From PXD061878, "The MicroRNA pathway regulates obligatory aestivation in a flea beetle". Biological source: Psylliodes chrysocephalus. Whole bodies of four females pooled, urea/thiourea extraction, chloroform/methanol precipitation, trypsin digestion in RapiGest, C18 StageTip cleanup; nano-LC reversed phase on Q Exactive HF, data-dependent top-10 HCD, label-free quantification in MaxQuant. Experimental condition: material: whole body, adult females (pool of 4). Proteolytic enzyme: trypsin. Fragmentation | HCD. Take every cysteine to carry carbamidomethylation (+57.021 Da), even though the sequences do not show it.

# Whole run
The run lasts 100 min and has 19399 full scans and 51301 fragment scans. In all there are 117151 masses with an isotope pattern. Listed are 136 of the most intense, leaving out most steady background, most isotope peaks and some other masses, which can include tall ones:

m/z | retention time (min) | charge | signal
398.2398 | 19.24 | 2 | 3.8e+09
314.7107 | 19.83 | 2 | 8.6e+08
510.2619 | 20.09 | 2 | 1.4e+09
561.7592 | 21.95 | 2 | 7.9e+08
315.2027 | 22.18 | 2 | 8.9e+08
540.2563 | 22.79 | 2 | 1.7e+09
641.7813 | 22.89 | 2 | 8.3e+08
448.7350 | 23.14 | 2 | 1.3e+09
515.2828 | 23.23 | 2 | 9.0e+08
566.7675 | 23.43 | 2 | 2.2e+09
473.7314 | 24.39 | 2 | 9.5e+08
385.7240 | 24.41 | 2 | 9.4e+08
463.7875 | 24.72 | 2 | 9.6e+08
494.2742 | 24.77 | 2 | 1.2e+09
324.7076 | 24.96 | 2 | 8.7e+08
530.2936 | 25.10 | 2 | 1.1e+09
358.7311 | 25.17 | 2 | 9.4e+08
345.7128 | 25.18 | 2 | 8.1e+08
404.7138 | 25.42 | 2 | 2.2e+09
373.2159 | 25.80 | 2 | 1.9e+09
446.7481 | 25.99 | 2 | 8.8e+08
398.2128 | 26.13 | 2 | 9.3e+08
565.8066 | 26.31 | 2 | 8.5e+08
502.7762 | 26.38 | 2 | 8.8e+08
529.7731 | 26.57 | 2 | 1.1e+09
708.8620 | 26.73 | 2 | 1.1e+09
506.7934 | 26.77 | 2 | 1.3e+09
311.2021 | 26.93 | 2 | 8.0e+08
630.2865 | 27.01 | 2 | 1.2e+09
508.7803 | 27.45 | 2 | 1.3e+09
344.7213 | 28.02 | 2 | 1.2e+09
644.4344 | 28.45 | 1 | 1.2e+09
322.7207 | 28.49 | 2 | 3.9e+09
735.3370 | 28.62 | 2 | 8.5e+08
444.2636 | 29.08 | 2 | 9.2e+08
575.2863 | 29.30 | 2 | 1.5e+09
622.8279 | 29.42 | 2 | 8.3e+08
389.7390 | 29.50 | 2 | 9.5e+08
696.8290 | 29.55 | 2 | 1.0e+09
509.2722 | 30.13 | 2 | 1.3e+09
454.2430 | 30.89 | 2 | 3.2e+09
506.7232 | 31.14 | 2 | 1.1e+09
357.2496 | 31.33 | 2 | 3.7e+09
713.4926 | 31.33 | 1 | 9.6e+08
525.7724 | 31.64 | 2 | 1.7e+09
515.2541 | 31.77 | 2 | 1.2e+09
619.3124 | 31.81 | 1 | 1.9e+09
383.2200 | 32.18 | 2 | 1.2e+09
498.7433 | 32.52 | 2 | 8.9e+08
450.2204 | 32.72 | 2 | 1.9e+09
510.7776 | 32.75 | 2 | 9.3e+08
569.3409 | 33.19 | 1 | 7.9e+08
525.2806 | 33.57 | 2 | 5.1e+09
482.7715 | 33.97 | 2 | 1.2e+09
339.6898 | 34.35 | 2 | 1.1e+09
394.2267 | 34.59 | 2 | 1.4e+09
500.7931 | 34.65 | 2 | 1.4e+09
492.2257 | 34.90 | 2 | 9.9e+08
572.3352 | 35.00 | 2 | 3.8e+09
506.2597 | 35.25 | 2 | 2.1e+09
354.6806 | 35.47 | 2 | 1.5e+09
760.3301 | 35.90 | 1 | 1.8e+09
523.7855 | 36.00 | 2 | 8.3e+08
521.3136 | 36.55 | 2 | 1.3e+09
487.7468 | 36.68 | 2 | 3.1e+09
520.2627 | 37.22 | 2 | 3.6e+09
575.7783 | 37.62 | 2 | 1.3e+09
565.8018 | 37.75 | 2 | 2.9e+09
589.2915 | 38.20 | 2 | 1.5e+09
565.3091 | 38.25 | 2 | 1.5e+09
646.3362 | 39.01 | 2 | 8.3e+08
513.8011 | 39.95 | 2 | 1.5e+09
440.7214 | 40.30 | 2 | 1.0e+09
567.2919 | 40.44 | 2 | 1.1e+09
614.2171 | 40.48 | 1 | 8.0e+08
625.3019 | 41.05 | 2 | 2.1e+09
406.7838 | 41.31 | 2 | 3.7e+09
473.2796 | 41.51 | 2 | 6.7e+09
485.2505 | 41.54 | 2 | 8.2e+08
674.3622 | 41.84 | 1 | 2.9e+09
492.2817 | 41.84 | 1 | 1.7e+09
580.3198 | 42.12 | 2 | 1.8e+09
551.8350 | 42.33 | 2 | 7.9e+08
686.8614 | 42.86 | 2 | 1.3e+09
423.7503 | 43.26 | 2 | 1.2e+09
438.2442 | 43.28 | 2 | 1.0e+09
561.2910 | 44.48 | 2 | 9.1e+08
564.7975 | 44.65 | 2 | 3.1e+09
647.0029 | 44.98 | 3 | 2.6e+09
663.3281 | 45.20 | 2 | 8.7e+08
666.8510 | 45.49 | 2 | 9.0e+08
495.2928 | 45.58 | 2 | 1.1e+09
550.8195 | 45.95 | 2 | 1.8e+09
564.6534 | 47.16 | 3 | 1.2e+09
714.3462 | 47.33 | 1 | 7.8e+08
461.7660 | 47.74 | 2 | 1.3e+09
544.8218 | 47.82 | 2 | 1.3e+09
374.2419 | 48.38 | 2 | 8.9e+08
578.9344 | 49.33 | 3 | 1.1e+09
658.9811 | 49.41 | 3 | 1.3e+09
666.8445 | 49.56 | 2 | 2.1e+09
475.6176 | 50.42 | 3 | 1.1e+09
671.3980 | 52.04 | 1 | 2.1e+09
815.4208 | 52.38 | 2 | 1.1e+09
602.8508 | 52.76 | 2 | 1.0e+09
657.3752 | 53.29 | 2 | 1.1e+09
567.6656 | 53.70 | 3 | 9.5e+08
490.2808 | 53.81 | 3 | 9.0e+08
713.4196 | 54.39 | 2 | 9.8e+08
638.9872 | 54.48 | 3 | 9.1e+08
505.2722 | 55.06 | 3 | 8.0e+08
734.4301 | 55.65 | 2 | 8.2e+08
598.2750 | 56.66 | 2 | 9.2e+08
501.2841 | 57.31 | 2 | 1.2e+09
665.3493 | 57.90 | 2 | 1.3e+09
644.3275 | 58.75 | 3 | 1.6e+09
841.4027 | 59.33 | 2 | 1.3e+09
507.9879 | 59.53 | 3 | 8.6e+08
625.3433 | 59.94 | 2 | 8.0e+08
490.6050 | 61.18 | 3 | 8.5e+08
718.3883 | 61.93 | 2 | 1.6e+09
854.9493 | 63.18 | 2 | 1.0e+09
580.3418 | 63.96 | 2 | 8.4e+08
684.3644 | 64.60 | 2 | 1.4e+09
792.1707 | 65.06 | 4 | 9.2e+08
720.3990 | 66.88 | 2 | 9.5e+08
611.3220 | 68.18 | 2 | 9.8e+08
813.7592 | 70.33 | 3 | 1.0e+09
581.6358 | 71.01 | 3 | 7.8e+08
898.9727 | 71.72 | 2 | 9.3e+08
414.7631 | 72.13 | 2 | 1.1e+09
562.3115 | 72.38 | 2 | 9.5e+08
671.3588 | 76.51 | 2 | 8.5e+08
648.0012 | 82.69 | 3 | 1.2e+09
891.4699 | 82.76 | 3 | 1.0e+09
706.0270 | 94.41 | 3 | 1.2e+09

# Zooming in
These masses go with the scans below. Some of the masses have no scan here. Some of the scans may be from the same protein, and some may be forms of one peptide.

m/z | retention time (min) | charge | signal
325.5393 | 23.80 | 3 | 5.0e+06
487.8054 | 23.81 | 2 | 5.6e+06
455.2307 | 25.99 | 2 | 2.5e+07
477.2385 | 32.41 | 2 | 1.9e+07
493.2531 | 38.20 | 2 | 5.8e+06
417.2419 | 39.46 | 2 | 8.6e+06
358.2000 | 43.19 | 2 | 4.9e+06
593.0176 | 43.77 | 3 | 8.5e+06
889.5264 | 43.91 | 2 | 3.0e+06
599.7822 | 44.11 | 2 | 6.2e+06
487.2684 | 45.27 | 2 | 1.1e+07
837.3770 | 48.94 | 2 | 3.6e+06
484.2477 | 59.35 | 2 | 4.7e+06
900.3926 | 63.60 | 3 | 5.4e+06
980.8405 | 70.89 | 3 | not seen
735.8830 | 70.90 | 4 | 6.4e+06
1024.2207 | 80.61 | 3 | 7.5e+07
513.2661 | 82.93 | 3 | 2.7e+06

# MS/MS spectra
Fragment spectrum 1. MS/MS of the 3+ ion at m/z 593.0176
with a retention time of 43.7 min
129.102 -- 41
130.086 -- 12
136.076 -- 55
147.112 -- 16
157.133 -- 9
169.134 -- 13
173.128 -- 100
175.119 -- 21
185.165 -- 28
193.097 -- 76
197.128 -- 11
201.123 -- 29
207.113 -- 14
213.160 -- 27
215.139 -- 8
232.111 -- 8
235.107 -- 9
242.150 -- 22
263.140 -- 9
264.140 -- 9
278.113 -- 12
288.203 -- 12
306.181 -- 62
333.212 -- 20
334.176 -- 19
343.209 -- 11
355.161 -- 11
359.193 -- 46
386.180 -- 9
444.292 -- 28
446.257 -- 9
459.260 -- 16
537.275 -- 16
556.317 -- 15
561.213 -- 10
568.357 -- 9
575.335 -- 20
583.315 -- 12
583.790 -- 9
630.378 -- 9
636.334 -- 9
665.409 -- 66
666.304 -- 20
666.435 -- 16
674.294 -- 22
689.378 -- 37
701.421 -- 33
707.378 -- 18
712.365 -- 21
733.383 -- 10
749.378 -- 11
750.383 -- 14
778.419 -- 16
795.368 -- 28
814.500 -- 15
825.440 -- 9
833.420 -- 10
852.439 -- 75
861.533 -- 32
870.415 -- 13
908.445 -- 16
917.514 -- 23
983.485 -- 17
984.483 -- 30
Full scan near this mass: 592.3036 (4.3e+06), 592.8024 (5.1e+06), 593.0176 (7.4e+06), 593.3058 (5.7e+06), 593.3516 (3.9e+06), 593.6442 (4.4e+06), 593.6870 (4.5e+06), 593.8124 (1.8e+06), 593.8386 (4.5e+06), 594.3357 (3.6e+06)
Candidate sequences:
1. VLIQIGYEPVPPRPAK 90%
Labelled peaks: 129.102 -> y1-H2O, 130.086 -> y1-NH3, 136.076 -> Y immonium, 147.112 -> y1, 185.165 -> a2, 201.123 -> y2-NH3, 213.160 -> b2, 333.212 -> y6^2, 334.176 -> IGY internal, 568.357 -> y5, 665.409 -> y6, 861.533 -> y8

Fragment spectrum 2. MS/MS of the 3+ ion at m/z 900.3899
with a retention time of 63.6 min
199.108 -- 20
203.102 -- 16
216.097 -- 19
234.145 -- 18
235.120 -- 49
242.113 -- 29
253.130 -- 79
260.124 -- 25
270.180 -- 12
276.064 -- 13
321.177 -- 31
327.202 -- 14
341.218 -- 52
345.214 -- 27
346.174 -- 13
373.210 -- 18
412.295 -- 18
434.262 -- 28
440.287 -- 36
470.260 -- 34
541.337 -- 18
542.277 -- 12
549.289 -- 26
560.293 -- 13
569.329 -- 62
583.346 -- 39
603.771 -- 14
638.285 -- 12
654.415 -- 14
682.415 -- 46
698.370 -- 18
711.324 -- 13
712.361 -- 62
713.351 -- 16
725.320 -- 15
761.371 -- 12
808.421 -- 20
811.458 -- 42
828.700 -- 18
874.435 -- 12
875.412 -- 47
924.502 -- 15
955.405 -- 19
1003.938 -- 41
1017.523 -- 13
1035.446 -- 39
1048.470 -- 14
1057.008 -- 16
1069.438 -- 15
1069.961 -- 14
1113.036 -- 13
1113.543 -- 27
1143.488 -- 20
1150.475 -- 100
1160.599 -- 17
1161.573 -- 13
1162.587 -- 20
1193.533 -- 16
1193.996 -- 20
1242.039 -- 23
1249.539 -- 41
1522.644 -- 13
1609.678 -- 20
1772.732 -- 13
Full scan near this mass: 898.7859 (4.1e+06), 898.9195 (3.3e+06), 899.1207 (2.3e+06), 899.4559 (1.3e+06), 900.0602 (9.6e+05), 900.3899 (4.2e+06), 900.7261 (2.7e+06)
Candidate sequences:
1. AGSPTFMPHYSSWVDCYYDLSSK picked at isotope +1 99%
Labelled peaks: 216.097 -> b3, 234.145 -> y2, 242.113 -> GSP internal, 321.177 -> y3, 346.174 -> PTF internal, 434.262 -> y4, 549.289 -> y5, 711.324 -> PTFMPH internal, 712.361 -> y6, 725.320 -> b13^2, 875.412 -> y7, 955.405 -> y15^2, 1003.938 -> y16^2, 1035.446 -> y8, 1069.438 -> y17^2, 1150.475 -> y9, 1193.533 -> y19^2, 1242.039 -> y20^2, 1249.539 -> y10, 1522.644 -> y12, 1609.678 -> y13, 1772.732 -> y14

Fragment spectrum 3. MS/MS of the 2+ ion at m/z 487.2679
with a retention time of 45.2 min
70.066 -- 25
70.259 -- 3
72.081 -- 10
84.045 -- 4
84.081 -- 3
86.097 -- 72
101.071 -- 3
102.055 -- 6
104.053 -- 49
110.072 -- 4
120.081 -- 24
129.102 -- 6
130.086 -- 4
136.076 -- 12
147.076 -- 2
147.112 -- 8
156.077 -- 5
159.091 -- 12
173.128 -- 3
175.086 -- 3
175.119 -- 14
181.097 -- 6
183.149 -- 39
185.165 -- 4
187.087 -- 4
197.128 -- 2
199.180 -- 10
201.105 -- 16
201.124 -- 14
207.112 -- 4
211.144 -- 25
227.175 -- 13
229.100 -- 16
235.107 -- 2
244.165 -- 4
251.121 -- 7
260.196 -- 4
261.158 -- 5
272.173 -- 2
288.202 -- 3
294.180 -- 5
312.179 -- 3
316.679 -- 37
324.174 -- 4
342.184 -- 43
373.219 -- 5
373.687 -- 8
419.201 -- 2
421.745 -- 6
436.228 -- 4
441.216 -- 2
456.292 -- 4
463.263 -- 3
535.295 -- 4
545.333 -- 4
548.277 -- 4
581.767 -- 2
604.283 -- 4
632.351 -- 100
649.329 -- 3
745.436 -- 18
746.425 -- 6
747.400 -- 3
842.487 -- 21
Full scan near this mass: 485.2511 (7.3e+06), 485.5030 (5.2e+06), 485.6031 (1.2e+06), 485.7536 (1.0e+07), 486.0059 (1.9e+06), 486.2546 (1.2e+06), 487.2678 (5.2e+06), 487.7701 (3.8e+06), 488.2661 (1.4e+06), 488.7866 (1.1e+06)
Candidate sequences:
1. MPLPVNFR 99%
Labelled peaks: 70.066 -> P immonium, 72.081 -> V immonium, 86.097 -> L/I immonium, 104.053 -> M immonium, 120.081 -> F immonium, 175.119 -> y1, 183.149 -> PL-CO internal, 197.128 -> PV internal, 201.105 -> a2, 211.144 -> PL internal, 229.100 -> b2, 316.679 -> y5^2, 324.174 -> b3-H2O, 342.184 -> b3, 373.219 -> y6^2, 419.201 -> y3-NH3, 421.745 -> y7^2, 436.228 -> y3, 535.295 -> y4, 632.351 -> y5, 745.436 -> y6, 842.487 -> y7

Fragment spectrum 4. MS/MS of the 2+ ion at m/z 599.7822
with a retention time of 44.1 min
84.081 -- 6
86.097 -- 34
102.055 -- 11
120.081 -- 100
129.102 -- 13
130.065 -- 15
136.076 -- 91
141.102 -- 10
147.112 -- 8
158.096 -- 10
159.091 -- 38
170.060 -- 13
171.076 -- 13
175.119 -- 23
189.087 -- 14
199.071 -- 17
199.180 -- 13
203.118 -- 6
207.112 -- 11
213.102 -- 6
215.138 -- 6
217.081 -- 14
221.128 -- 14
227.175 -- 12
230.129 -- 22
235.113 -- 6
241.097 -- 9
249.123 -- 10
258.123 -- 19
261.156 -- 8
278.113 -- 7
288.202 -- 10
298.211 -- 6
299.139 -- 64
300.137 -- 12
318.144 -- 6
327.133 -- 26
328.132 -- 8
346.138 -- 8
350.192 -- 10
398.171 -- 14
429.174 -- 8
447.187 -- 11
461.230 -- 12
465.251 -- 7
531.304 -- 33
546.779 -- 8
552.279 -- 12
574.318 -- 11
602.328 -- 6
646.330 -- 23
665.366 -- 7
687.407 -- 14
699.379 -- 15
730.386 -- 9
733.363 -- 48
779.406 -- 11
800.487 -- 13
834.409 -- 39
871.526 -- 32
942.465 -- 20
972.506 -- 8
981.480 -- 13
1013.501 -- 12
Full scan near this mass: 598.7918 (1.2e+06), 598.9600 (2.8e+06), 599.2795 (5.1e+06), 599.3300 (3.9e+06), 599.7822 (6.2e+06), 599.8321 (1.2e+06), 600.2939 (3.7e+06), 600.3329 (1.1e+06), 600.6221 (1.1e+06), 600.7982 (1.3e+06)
Candidate sequences:
1. ESFTSDGWLR picked at isotope +1 99%
Labelled peaks: 86.097 -> L/I immonium, 102.055 -> a1, 120.081 -> F immonium, 159.091 -> W immonium, 175.119 -> y1, 189.087 -> a2, 199.071 -> b2-H2O, 217.081 -> b2, 288.202 -> y2, 346.138 -> b3-H2O, 447.187 -> b4-H2O, 531.304 -> y4, 646.330 -> y5, 733.363 -> y6, 834.409 -> y7, 981.480 -> y8

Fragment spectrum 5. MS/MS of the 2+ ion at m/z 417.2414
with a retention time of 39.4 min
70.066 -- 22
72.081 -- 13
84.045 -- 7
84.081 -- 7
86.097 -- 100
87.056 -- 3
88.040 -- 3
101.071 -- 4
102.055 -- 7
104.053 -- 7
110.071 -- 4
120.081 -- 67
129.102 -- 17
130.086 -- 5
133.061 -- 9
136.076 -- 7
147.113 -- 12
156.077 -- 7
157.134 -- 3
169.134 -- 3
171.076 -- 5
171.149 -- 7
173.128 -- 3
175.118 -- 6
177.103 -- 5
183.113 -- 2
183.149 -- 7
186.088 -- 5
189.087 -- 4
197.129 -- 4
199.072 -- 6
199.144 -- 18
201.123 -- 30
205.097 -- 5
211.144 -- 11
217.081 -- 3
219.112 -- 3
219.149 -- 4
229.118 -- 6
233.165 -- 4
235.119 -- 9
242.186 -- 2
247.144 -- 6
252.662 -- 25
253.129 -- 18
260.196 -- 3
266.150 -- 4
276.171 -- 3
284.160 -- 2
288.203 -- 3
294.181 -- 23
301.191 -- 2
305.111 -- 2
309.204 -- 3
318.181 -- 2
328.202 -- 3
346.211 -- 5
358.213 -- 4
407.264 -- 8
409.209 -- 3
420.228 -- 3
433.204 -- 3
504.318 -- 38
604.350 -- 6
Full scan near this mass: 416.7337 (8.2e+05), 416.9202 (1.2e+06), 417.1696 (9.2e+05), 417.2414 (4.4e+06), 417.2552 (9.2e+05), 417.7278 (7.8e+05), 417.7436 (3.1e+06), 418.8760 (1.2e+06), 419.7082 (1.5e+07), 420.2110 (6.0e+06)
Candidate sequences:
1. ESLPLFK 85%
Labelled peaks: 70.066 -> P immonium, 84.045 -> E-H2O immonium, 84.081 -> K-NH3 immonium, 86.097 -> L/I immonium, 102.055 -> a1, 120.081 -> F immonium, 129.102 -> y1-H2O, 130.086 -> y1-NH3, 147.113 -> y1, 173.128 -> SL-CO internal, 183.113 -> SL-H2O internal, 183.149 -> LP-CO internal, 189.087 -> a2, 199.072 -> b2-H2O, 201.123 -> SL internal, 211.144 -> LP internal, 217.081 -> b2, 252.662 -> y4^2, 276.171 -> y2-H2O, 294.181 -> y2, 309.204 -> y5^2, 358.213 -> PLF internal, 407.264 -> y3, 409.209 -> b4-H2O, 504.318 -> y4

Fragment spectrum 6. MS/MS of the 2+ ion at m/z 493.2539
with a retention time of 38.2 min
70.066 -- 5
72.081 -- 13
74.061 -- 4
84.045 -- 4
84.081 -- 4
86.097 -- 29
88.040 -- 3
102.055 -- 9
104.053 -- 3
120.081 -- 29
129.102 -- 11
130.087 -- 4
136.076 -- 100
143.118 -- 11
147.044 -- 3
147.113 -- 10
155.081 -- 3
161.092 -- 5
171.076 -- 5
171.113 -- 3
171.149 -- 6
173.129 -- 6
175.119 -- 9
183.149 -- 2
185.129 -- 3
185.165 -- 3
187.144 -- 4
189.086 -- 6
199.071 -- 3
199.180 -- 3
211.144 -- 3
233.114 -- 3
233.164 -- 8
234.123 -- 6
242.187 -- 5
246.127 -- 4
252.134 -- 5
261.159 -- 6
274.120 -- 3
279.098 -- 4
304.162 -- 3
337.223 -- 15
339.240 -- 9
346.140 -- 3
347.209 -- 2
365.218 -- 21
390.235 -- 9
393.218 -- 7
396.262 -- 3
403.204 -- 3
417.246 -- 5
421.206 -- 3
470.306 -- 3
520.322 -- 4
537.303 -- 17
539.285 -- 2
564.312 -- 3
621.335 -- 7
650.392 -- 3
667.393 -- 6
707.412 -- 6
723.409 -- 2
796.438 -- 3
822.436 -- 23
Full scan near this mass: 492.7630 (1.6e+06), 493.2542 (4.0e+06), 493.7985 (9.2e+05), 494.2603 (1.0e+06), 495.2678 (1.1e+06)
Candidate sequences:
1. YN(+0.98)GIFGSVK 99%
Labelled peaks: 72.081 -> V immonium, 84.081 -> K-NH3 immonium, 86.097 -> L/I immonium, 120.081 -> F immonium, 129.102 -> y1-H2O, 130.087 -> y1-NH3, 136.076 -> Y immonium, 143.118 -> GI-CO internal, 147.113 -> y1, 171.113 -> GI internal, 233.164 -> IF-CO internal, 261.159 -> IF internal, 279.098 -> b2, 390.235 -> y4, 403.204 -> y8-NH3^2, 537.303 -> y5, 650.392 -> y6, 707.412 -> y7, 822.436 -> y8

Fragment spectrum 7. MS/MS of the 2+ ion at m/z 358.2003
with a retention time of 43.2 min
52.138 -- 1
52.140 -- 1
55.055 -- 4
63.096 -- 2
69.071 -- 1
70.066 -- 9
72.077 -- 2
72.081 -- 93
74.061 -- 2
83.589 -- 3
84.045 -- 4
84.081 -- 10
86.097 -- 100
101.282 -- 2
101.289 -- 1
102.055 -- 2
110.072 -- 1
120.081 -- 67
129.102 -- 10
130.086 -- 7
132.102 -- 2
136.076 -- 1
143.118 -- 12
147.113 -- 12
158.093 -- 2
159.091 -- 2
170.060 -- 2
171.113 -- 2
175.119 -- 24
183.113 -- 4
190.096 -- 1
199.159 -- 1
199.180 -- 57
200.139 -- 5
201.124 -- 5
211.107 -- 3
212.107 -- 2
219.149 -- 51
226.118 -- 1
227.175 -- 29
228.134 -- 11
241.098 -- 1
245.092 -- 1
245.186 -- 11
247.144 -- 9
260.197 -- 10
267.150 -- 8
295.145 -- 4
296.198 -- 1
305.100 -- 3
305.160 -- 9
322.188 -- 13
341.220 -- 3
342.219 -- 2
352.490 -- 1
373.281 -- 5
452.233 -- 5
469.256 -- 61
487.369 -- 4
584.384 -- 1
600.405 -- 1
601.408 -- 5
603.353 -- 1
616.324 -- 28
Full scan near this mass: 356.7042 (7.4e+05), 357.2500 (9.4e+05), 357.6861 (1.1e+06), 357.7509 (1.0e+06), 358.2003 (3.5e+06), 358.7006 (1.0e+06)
Candidate sequences: unidentified

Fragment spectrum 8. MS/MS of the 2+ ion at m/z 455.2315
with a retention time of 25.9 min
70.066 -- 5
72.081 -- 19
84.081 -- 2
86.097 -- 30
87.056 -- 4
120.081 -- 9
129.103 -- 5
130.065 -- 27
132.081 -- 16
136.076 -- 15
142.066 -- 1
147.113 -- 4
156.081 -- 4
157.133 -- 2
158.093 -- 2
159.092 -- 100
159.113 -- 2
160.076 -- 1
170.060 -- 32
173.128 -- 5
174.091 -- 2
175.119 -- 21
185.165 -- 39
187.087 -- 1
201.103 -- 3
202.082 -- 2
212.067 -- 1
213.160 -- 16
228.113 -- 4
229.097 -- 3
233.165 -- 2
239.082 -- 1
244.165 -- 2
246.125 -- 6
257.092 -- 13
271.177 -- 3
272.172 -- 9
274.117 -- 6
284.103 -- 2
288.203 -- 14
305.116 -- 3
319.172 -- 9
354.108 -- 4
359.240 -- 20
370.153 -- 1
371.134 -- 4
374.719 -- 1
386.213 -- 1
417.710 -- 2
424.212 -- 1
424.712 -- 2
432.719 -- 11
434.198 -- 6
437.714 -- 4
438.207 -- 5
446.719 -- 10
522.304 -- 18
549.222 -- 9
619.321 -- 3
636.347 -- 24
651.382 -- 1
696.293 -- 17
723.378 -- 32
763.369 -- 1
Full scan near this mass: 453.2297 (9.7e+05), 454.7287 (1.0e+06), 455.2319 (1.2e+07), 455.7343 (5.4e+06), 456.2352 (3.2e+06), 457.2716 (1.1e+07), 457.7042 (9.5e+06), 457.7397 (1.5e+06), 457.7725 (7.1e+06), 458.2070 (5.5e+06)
Candidate sequences:
1. WSNYALR 99%
Labelled peaks: 86.097 -> L/I immonium, 87.056 -> N immonium, 136.076 -> Y immonium, 158.093 -> y1-NH3, 159.092 -> W immonium, 175.119 -> y1, 202.082 -> SN internal, 246.125 -> a2, 271.177 -> y2-NH3, 274.117 -> b2, 288.203 -> y2, 359.240 -> y3, 370.153 -> b3-H2O, 371.134 -> b3-NH3, 446.719 -> precursor-NH3^2, 522.304 -> y4, 619.321 -> y5-NH3, 636.347 -> y5, 723.378 -> y6

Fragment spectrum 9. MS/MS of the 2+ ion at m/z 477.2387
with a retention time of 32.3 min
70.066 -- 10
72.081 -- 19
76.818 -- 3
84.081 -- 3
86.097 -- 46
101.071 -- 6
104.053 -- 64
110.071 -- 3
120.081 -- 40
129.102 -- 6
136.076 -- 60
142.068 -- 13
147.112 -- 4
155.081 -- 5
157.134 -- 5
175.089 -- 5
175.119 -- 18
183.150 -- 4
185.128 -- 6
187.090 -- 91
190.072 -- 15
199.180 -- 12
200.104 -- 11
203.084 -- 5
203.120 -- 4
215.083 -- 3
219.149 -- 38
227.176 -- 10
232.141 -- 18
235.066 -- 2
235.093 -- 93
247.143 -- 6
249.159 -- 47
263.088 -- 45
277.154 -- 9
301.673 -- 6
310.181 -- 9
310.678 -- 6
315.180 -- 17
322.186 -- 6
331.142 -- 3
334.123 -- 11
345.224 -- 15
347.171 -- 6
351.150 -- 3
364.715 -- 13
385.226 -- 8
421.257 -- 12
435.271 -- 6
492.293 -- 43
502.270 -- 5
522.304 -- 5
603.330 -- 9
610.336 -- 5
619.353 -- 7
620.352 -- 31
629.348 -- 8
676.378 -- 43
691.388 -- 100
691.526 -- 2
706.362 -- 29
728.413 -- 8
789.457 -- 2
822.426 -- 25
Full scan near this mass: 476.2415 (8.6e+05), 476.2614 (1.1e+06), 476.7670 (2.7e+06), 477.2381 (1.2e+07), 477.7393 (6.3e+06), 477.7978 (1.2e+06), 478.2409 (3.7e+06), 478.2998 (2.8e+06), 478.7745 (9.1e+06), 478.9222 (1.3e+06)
Candidate sequences:
1. MMAQFIGR 99%
Labelled peaks: 86.097 -> L/I immonium, 101.071 -> Q immonium, 104.053 -> M immonium, 120.081 -> F immonium, 175.089 -> MA-CO internal, 175.119 -> y1, 200.104 -> AQ internal, 203.084 -> MA internal, 232.141 -> y2, 235.093 -> a2, 263.088 -> b2, 310.678 -> y5^2, 331.142 -> MAQ internal, 334.123 -> b3, 345.224 -> y3, 347.171 -> AQF internal, 492.293 -> y4, 603.330 -> y5-NH3, 620.352 -> y5, 691.388 -> y6, 822.426 -> y7

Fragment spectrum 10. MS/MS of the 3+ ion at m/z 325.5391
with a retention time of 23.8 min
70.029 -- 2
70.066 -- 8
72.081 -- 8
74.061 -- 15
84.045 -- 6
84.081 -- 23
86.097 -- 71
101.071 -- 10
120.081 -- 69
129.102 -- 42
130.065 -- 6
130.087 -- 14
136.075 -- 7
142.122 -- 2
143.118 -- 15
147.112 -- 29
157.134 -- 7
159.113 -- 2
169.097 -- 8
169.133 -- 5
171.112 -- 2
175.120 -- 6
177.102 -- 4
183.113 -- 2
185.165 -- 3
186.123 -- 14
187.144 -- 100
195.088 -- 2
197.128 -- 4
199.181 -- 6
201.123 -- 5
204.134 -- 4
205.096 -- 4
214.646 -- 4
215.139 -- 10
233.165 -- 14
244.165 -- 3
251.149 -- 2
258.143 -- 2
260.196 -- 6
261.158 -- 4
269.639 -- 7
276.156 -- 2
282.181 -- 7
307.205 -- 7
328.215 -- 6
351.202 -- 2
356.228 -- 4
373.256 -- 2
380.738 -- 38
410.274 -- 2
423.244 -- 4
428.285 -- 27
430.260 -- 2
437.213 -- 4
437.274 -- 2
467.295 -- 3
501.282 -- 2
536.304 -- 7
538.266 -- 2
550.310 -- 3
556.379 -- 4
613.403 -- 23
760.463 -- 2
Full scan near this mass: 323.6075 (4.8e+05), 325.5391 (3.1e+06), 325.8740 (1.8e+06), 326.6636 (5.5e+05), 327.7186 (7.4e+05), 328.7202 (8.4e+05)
Candidate sequences:
1. TLFGKPALK 99%
Labelled peaks: 70.066 -> P immonium, 74.061 -> y1^2, 84.081 -> K-NH3 immonium, 86.097 -> L/I immonium, 120.081 -> F immonium, 129.102 -> y1-H2O, 130.087 -> y1-NH3, 147.112 -> y1, 169.097 -> PA internal, 177.102 -> FG-CO internal, 186.123 -> GK internal, 187.144 -> a2, 197.128 -> b2-H2O, 205.096 -> FG internal, 214.646 -> y4^2, 215.139 -> b2, 233.165 -> LF-CO internal, 260.196 -> y2, 261.158 -> LF internal, 282.181 -> PAL internal, 307.205 -> y6^2, 380.738 -> y7^2, 410.274 -> y4-H2O, 428.285 -> y4, 437.274 -> y8^2, 556.379 -> y5, 613.403 -> y6, 760.463 -> y7

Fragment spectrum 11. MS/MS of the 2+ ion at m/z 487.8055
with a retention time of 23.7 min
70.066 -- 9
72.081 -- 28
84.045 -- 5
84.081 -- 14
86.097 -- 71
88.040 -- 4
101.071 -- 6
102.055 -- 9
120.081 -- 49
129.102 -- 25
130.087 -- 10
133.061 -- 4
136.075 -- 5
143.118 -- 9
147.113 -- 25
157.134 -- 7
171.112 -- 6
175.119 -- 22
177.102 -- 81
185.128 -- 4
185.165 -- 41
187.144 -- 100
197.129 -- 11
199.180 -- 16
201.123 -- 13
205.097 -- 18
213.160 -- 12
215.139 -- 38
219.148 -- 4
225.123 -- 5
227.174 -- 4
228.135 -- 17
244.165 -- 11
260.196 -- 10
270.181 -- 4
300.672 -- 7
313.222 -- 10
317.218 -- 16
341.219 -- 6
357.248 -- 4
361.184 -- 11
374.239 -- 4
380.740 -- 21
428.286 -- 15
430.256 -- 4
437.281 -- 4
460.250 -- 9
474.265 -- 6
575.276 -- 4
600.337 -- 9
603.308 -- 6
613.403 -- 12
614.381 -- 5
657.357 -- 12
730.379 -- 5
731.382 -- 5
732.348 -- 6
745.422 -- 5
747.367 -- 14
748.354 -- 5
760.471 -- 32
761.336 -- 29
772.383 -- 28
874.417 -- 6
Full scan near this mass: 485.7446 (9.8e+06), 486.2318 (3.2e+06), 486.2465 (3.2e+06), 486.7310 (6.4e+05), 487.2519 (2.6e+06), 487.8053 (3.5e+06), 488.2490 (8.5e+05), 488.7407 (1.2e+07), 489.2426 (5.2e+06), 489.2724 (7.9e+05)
The same neutral mass as scan 10, at another charge and at about the same time. The peaks in common include that scan's b2, y1, y2, y4, y6, y7, y7^2 and y8^2.
Candidate sequences:
1. TLFGKPALK 99%
Labelled peaks: 70.066 -> P immonium, 84.081 -> K-NH3 immonium, 86.097 -> L/I immonium, 120.081 -> F immonium, 129.102 -> y1-H2O, 130.087 -> y1-NH3, 147.113 -> y1, 157.134 -> AL-CO internal, 177.102 -> FG-CO internal, 185.128 -> AL internal, 187.144 -> a2, 197.129 -> b2-H2O, 205.097 -> FG internal, 215.139 -> b2, 260.196 -> y2, 270.181 -> y5-NH3^2, 313.222 -> y3-H2O, 380.740 -> y7^2, 428.286 -> y4, 437.281 -> y8^2, 613.403 -> y6, 760.471 -> y7

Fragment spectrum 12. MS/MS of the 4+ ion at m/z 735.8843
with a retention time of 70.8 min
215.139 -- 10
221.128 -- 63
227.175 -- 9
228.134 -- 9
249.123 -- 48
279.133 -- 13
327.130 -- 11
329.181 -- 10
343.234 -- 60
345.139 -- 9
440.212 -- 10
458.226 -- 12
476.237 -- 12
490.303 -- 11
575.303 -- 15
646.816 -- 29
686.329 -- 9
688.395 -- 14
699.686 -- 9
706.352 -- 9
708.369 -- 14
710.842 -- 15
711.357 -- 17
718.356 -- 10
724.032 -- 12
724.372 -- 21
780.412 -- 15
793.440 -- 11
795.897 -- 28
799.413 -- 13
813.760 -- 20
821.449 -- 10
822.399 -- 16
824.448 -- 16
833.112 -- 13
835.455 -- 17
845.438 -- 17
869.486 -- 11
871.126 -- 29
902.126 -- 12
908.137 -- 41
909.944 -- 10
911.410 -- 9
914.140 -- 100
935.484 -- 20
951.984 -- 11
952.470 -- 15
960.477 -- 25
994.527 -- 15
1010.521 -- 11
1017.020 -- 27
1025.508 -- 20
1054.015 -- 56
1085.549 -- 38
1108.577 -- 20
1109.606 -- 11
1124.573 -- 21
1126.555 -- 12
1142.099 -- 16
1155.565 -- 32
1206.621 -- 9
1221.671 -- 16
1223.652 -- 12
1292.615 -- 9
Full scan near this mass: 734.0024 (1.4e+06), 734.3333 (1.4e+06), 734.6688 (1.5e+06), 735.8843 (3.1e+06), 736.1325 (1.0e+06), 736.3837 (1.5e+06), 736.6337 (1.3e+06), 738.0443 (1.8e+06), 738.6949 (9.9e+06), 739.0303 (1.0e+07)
Candidate sequences:
1. SIENTLLHLTEVGLGAHGENTYTFPVK 99%
Labelled peaks: 215.139 -> TL internal, 221.128 -> TF-CO internal, 227.175 -> LL internal, 228.134 -> GLG internal, 249.123 -> TF internal, 327.130 -> ENT-H2O internal, 329.181 -> NTL internal, 343.234 -> y3, 345.139 -> ENT internal, 458.226 -> IENT internal, 490.303 -> y4, 646.816 -> y11^2, 710.842 -> y13^2, 724.032 -> y20^3, 724.372 -> y20^3 M+1, 780.412 -> b15-H2O^2, 795.897 -> y15^2, 799.413 -> y22^3, 833.112 -> y23^3, 845.438 -> y16^2, 871.126 -> y24^3, 909.944 -> y17^2, 914.140 -> y25^3, 952.470 -> y8-NH3, 960.477 -> y18^2, 1017.020 -> y19^2, 1085.549 -> y20^2, 1142.099 -> y21^2, 1155.565 -> y10, 1292.615 -> y11

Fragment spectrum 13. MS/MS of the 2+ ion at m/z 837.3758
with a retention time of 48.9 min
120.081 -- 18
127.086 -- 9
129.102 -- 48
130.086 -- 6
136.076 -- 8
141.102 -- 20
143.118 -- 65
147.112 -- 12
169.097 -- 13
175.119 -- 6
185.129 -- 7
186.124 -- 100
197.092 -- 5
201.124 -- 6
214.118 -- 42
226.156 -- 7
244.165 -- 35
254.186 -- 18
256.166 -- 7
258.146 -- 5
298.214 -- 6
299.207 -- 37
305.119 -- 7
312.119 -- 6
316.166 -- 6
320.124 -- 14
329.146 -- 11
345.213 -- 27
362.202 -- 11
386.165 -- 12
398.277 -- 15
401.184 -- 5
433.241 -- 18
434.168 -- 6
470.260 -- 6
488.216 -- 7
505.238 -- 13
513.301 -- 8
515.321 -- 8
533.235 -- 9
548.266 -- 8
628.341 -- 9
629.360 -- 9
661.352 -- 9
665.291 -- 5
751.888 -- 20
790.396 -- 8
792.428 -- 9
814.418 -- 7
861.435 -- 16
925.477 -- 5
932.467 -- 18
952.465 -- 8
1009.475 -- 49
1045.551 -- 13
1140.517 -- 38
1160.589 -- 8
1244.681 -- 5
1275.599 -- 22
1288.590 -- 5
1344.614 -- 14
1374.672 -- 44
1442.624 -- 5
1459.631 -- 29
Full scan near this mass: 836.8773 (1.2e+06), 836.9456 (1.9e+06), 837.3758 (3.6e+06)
Candidate sequences:
1. NVDGFMGCYNGLTPK picked at isotope +1 99%
Labelled peaks: 120.081 -> F immonium, 129.102 -> y1-H2O, 130.086 -> y1-NH3, 136.076 -> Y immonium, 147.112 -> y1, 186.124 -> a2, 197.092 -> b2-NH3, 214.118 -> b2, 226.156 -> y2-H2O, 244.165 -> y2, 312.119 -> b3-NH3, 320.124 -> DGF internal, 329.146 -> b3, 345.213 -> y3, 386.165 -> b4, 505.238 -> y9^2, 515.321 -> y5, 533.235 -> b5, 629.360 -> y6, 792.428 -> y7, 952.465 -> y8, 1009.475 -> y9, 1140.517 -> y10, 1344.614 -> y12, 1459.631 -> y13

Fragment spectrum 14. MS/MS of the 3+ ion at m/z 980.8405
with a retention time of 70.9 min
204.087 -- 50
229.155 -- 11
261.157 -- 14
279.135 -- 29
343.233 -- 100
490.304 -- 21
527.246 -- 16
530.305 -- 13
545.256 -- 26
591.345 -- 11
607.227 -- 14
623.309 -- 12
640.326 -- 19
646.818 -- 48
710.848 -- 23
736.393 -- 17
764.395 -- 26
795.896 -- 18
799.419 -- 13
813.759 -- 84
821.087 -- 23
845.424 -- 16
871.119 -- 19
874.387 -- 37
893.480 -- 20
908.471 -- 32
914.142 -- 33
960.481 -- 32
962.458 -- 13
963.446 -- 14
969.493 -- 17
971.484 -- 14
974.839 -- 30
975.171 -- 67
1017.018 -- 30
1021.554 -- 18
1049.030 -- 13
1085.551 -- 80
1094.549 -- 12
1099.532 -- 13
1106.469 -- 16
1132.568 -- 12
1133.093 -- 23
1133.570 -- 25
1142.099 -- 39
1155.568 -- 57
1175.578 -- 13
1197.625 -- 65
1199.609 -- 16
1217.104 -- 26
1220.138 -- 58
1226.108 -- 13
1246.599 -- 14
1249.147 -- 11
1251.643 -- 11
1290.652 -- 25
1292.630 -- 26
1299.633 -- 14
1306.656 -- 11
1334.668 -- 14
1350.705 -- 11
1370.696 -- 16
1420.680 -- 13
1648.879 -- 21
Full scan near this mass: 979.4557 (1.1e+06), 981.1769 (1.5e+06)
Same neutral mass as scan 12, in a different charge state and at about the same time. Recurring here: that scan's y13^2, y15^2, y16^2, y18^2, y19^2, y20^2, y21^2 and y24^3.
Candidate sequences:
1. SIENTLLHLTEVGLGAHGENTYTFPVK 99%
Labelled peaks: 229.155 -> y2-NH3, 343.233 -> y3, 490.304 -> y4, 527.246 -> b5-H2O, 545.256 -> b5, 591.345 -> y5, 640.326 -> b6-H2O, 646.818 -> y11^2, 710.848 -> y13^2, 736.393 -> y6-H2O, 795.896 -> y15^2, 845.424 -> y16^2, 871.119 -> y24^3, 893.480 -> b17^2, 908.471 -> b8, 960.481 -> y18^2, 969.493 -> y8, 974.839 -> precursor-H2O^3, 975.171 -> precursor-NH3^3, 1017.018 -> y19^2, 1021.554 -> b9, 1085.551 -> y20^2, 1133.093 -> y21-H2O^2, 1133.570 -> y21-NH3^2, 1142.099 -> y21^2, 1155.568 -> y10, 1175.578 -> b22^2, 1217.104 -> b23-H2O^2, 1226.108 -> b23^2, 1249.147 -> y23^2, 1251.643 -> b11, 1290.652 -> b24-H2O^2, 1292.630 -> y11, 1299.633 -> b24^2, 1350.705 -> b12, 1370.696 -> y25^2, 1420.680 -> y13, 1648.879 -> b16

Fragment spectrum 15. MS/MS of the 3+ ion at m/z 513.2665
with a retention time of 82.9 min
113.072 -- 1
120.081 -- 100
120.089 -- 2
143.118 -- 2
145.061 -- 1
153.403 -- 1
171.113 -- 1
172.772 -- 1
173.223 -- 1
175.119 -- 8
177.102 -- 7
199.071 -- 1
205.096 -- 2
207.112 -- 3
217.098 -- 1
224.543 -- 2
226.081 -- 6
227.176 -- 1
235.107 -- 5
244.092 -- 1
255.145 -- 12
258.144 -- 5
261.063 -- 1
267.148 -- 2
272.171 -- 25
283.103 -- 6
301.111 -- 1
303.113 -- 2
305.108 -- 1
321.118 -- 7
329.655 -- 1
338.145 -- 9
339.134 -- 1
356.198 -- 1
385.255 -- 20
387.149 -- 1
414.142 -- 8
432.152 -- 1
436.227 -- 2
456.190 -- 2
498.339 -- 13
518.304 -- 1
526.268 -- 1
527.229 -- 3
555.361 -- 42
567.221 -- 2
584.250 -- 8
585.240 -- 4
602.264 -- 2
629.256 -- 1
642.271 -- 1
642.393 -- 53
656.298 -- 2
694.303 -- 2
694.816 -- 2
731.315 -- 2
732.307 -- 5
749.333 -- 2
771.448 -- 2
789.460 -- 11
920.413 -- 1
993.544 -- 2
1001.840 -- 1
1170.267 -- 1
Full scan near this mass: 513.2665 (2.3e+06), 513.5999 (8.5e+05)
Candidate sequences:
1. ENGMLGFFSGLIPR 99%
Labelled peaks: 120.081 -> F immonium, 143.118 -> LG-CO internal, 145.061 -> SG internal, 171.113 -> LG internal, 175.119 -> y1, 177.102 -> GF-CO internal, 205.096 -> GF internal, 207.112 -> FS-CO internal, 217.098 -> FS-H2O internal, 226.081 -> b2-H2O, 227.176 -> LI internal, 235.107 -> FS internal, 244.092 -> b2, 255.145 -> y2-NH3, 258.144 -> SGL internal, 272.171 -> y2, 283.103 -> b3-H2O, 301.111 -> b3, 303.113 -> NGM internal, 385.255 -> y3, 414.142 -> b4-H2O, 432.152 -> b4, 498.339 -> y4, 527.229 -> b5-H2O, 555.361 -> y5, 584.250 -> b6-H2O, 585.240 -> b6-NH3, 602.264 -> b6, 642.393 -> y6, 731.315 -> b7-H2O, 732.307 -> b7-NH3, 749.333 -> b7, 771.448 -> y7-H2O, 789.460 -> y7, 993.544 -> y9

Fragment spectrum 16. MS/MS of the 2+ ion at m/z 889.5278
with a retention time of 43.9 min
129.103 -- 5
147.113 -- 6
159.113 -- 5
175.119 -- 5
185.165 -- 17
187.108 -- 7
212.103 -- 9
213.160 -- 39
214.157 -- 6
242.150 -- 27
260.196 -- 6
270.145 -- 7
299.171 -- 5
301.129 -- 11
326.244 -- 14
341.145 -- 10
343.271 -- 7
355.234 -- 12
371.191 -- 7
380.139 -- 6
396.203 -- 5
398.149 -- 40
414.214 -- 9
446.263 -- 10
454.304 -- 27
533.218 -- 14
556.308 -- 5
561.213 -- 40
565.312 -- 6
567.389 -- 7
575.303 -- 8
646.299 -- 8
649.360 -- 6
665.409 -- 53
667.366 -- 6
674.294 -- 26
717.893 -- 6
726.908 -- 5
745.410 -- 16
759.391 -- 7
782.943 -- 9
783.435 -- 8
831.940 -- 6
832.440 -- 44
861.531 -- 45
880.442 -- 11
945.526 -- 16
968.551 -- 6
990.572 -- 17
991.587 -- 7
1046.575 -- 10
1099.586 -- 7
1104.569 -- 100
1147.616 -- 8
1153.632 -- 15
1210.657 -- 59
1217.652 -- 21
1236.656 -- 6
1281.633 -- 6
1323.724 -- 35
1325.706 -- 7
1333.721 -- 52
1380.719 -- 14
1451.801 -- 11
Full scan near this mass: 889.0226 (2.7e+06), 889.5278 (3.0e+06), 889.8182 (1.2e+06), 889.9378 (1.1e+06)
Candidate sequences:
1. VLIQIGYEPVPPRPAK picked at isotope +1 99%
Labelled peaks: 129.103 -> y1-H2O, 147.113 -> y1, 185.165 -> a2, 213.160 -> b2, 299.171 -> QIG internal, 326.244 -> b3, 355.234 -> LIQ internal, 454.304 -> b4, 567.389 -> b5, 665.409 -> y6, 717.893 -> y13-NH3^2, 782.943 -> y14^2, 861.531 -> y8, 990.572 -> y9, 1153.632 -> y10, 1210.657 -> y11, 1451.801 -> y13

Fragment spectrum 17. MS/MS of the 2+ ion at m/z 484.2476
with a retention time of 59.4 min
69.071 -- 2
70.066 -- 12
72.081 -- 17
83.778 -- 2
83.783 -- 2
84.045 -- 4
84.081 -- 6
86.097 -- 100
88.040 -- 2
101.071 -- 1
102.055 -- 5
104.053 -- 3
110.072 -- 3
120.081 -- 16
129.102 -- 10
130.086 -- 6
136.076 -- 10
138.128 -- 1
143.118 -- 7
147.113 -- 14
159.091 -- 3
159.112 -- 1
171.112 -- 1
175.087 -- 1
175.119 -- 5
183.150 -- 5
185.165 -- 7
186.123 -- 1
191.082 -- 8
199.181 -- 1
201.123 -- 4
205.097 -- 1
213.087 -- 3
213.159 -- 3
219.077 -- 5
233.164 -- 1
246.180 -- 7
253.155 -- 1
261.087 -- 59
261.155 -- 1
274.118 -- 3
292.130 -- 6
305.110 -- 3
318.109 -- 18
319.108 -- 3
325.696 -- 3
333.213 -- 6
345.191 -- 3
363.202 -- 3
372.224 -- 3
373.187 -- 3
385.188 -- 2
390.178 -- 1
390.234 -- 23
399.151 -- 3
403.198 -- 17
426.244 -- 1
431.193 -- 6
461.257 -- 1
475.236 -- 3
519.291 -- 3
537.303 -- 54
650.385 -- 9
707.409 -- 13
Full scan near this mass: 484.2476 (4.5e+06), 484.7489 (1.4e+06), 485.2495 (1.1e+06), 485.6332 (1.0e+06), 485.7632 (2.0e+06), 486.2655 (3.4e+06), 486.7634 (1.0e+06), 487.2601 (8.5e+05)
Relative to scan 6, this peptide measures about 18.01 Da lighter. Recurring here: that scan's y1, y4, y5, y6 and y7. Shifted by that mass: that scan's b2 to 261.087.
Candidate sequences:
1. YN(-17.03)GIFGSVK 70%
Labelled peaks: 72.081 -> V immonium, 84.081 -> K-NH3 immonium, 86.097 -> L/I immonium, 120.081 -> F immonium, 129.102 -> y1-H2O, 130.086 -> y1-NH3, 136.076 -> Y immonium, 143.118 -> GI-CO internal, 147.113 -> y1, 171.112 -> GI internal, 205.097 -> FG internal, 246.180 -> y2, 261.087 -> b2, 274.118 -> FGS-H2O internal, 292.130 -> FGS internal, 318.109 -> b3, 325.696 -> y6^2, 333.213 -> y3, 372.224 -> y4-H2O, 390.234 -> y4, 403.198 -> a4, 431.193 -> b4, 519.291 -> y5-H2O, 537.303 -> y5, 650.385 -> y6, 707.409 -> y7

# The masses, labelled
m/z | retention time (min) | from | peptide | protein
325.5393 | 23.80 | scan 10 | TLFGKPALK | Mitochondrial carrier-like protein 2 (A0A9P0CFD0)
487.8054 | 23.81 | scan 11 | TLFGKPALK | Mitochondrial carrier-like protein 2 (A0A9P0CFD0)
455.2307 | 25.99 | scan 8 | WSNYALR | Mitochondrial carrier-like protein 2 (A0A9P0CFD0)
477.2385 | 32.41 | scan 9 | MMAQFIGR | Mitochondrial carrier-like protein 2 (A0A9P0CFD0)
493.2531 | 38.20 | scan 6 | YN(+0.98)GIFGSVK | Mitochondrial carrier-like protein 2 (A0A9P0CFD0)
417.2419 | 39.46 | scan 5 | ESLPLFK | Peptidase M20 dimerisation domain-containing protein (A0A9P0GMG6)
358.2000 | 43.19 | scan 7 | unknown | -
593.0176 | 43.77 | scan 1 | VLIQIGYEPVPPRPAK | Mitochondrial carrier-like protein 2 (A0A9P0CFD0)
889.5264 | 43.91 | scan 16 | VLIQIGYEPVPPRPAK picked at isotope +1 | Mitochondrial carrier-like protein 2 (A0A9P0CFD0)
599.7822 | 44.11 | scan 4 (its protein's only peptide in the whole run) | ESFTSDGWLR picked at isotope +1 | Luciferin 4-monooxygenase (A0A9P0D2T8) (rests on one peptide)
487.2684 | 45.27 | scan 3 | MPLPVNFR | Peptidase M20 dimerisation domain-containing protein (A0A9P0GMG6)
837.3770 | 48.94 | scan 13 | NVDGFMGCYNGLTPK picked at isotope +1 | Mitochondrial carrier-like protein 2 (A0A9P0CFD0)
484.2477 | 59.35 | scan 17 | YN(-17.03)GIFGSVK (uncertain) | Mitochondrial carrier-like protein 2 (A0A9P0CFD0), if the peptide is right
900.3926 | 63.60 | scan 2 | AGSPTFMPHYSSWVDCYYDLSSK picked at isotope +1 | Mitochondrial carrier-like protein 2 (A0A9P0CFD0)
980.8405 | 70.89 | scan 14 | SIENTLLHLTEVGLGAHGENTYTFPVK | Arrestin C-terminal-like domain-containing protein (A0A9P0CZ55)
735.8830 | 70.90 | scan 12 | SIENTLLHLTEVGLGAHGENTYTFPVK | Arrestin C-terminal-like domain-containing protein (A0A9P0CZ55)
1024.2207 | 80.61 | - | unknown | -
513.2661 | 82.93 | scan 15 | ENGMLGFFSGLIPR | Mitochondrial carrier-like protein 2 (A0A9P0CFD0)

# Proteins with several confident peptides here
- Scans 1, 2, 6, 8, 9, 10, 11, 13, 15 and 16: 8 peptides of Mitochondrial carrier-like protein 2 (PSYICH_LOCUS2325, A0A9P0CFD0). These scans cover residues 9-15, 30-54, 67-81, 148-155, 159-167, 172-185 and 248-270 of its 307 residues. Scan 17 may belong here too.
- Scans 3 and 5: 2 peptides of Peptidase M20 dimerisation domain-containing protein (PSYICH_LOCUS15211, A0A9P0GMG6). These scans cover residues 185-192 and 312-318 of its 502 residues.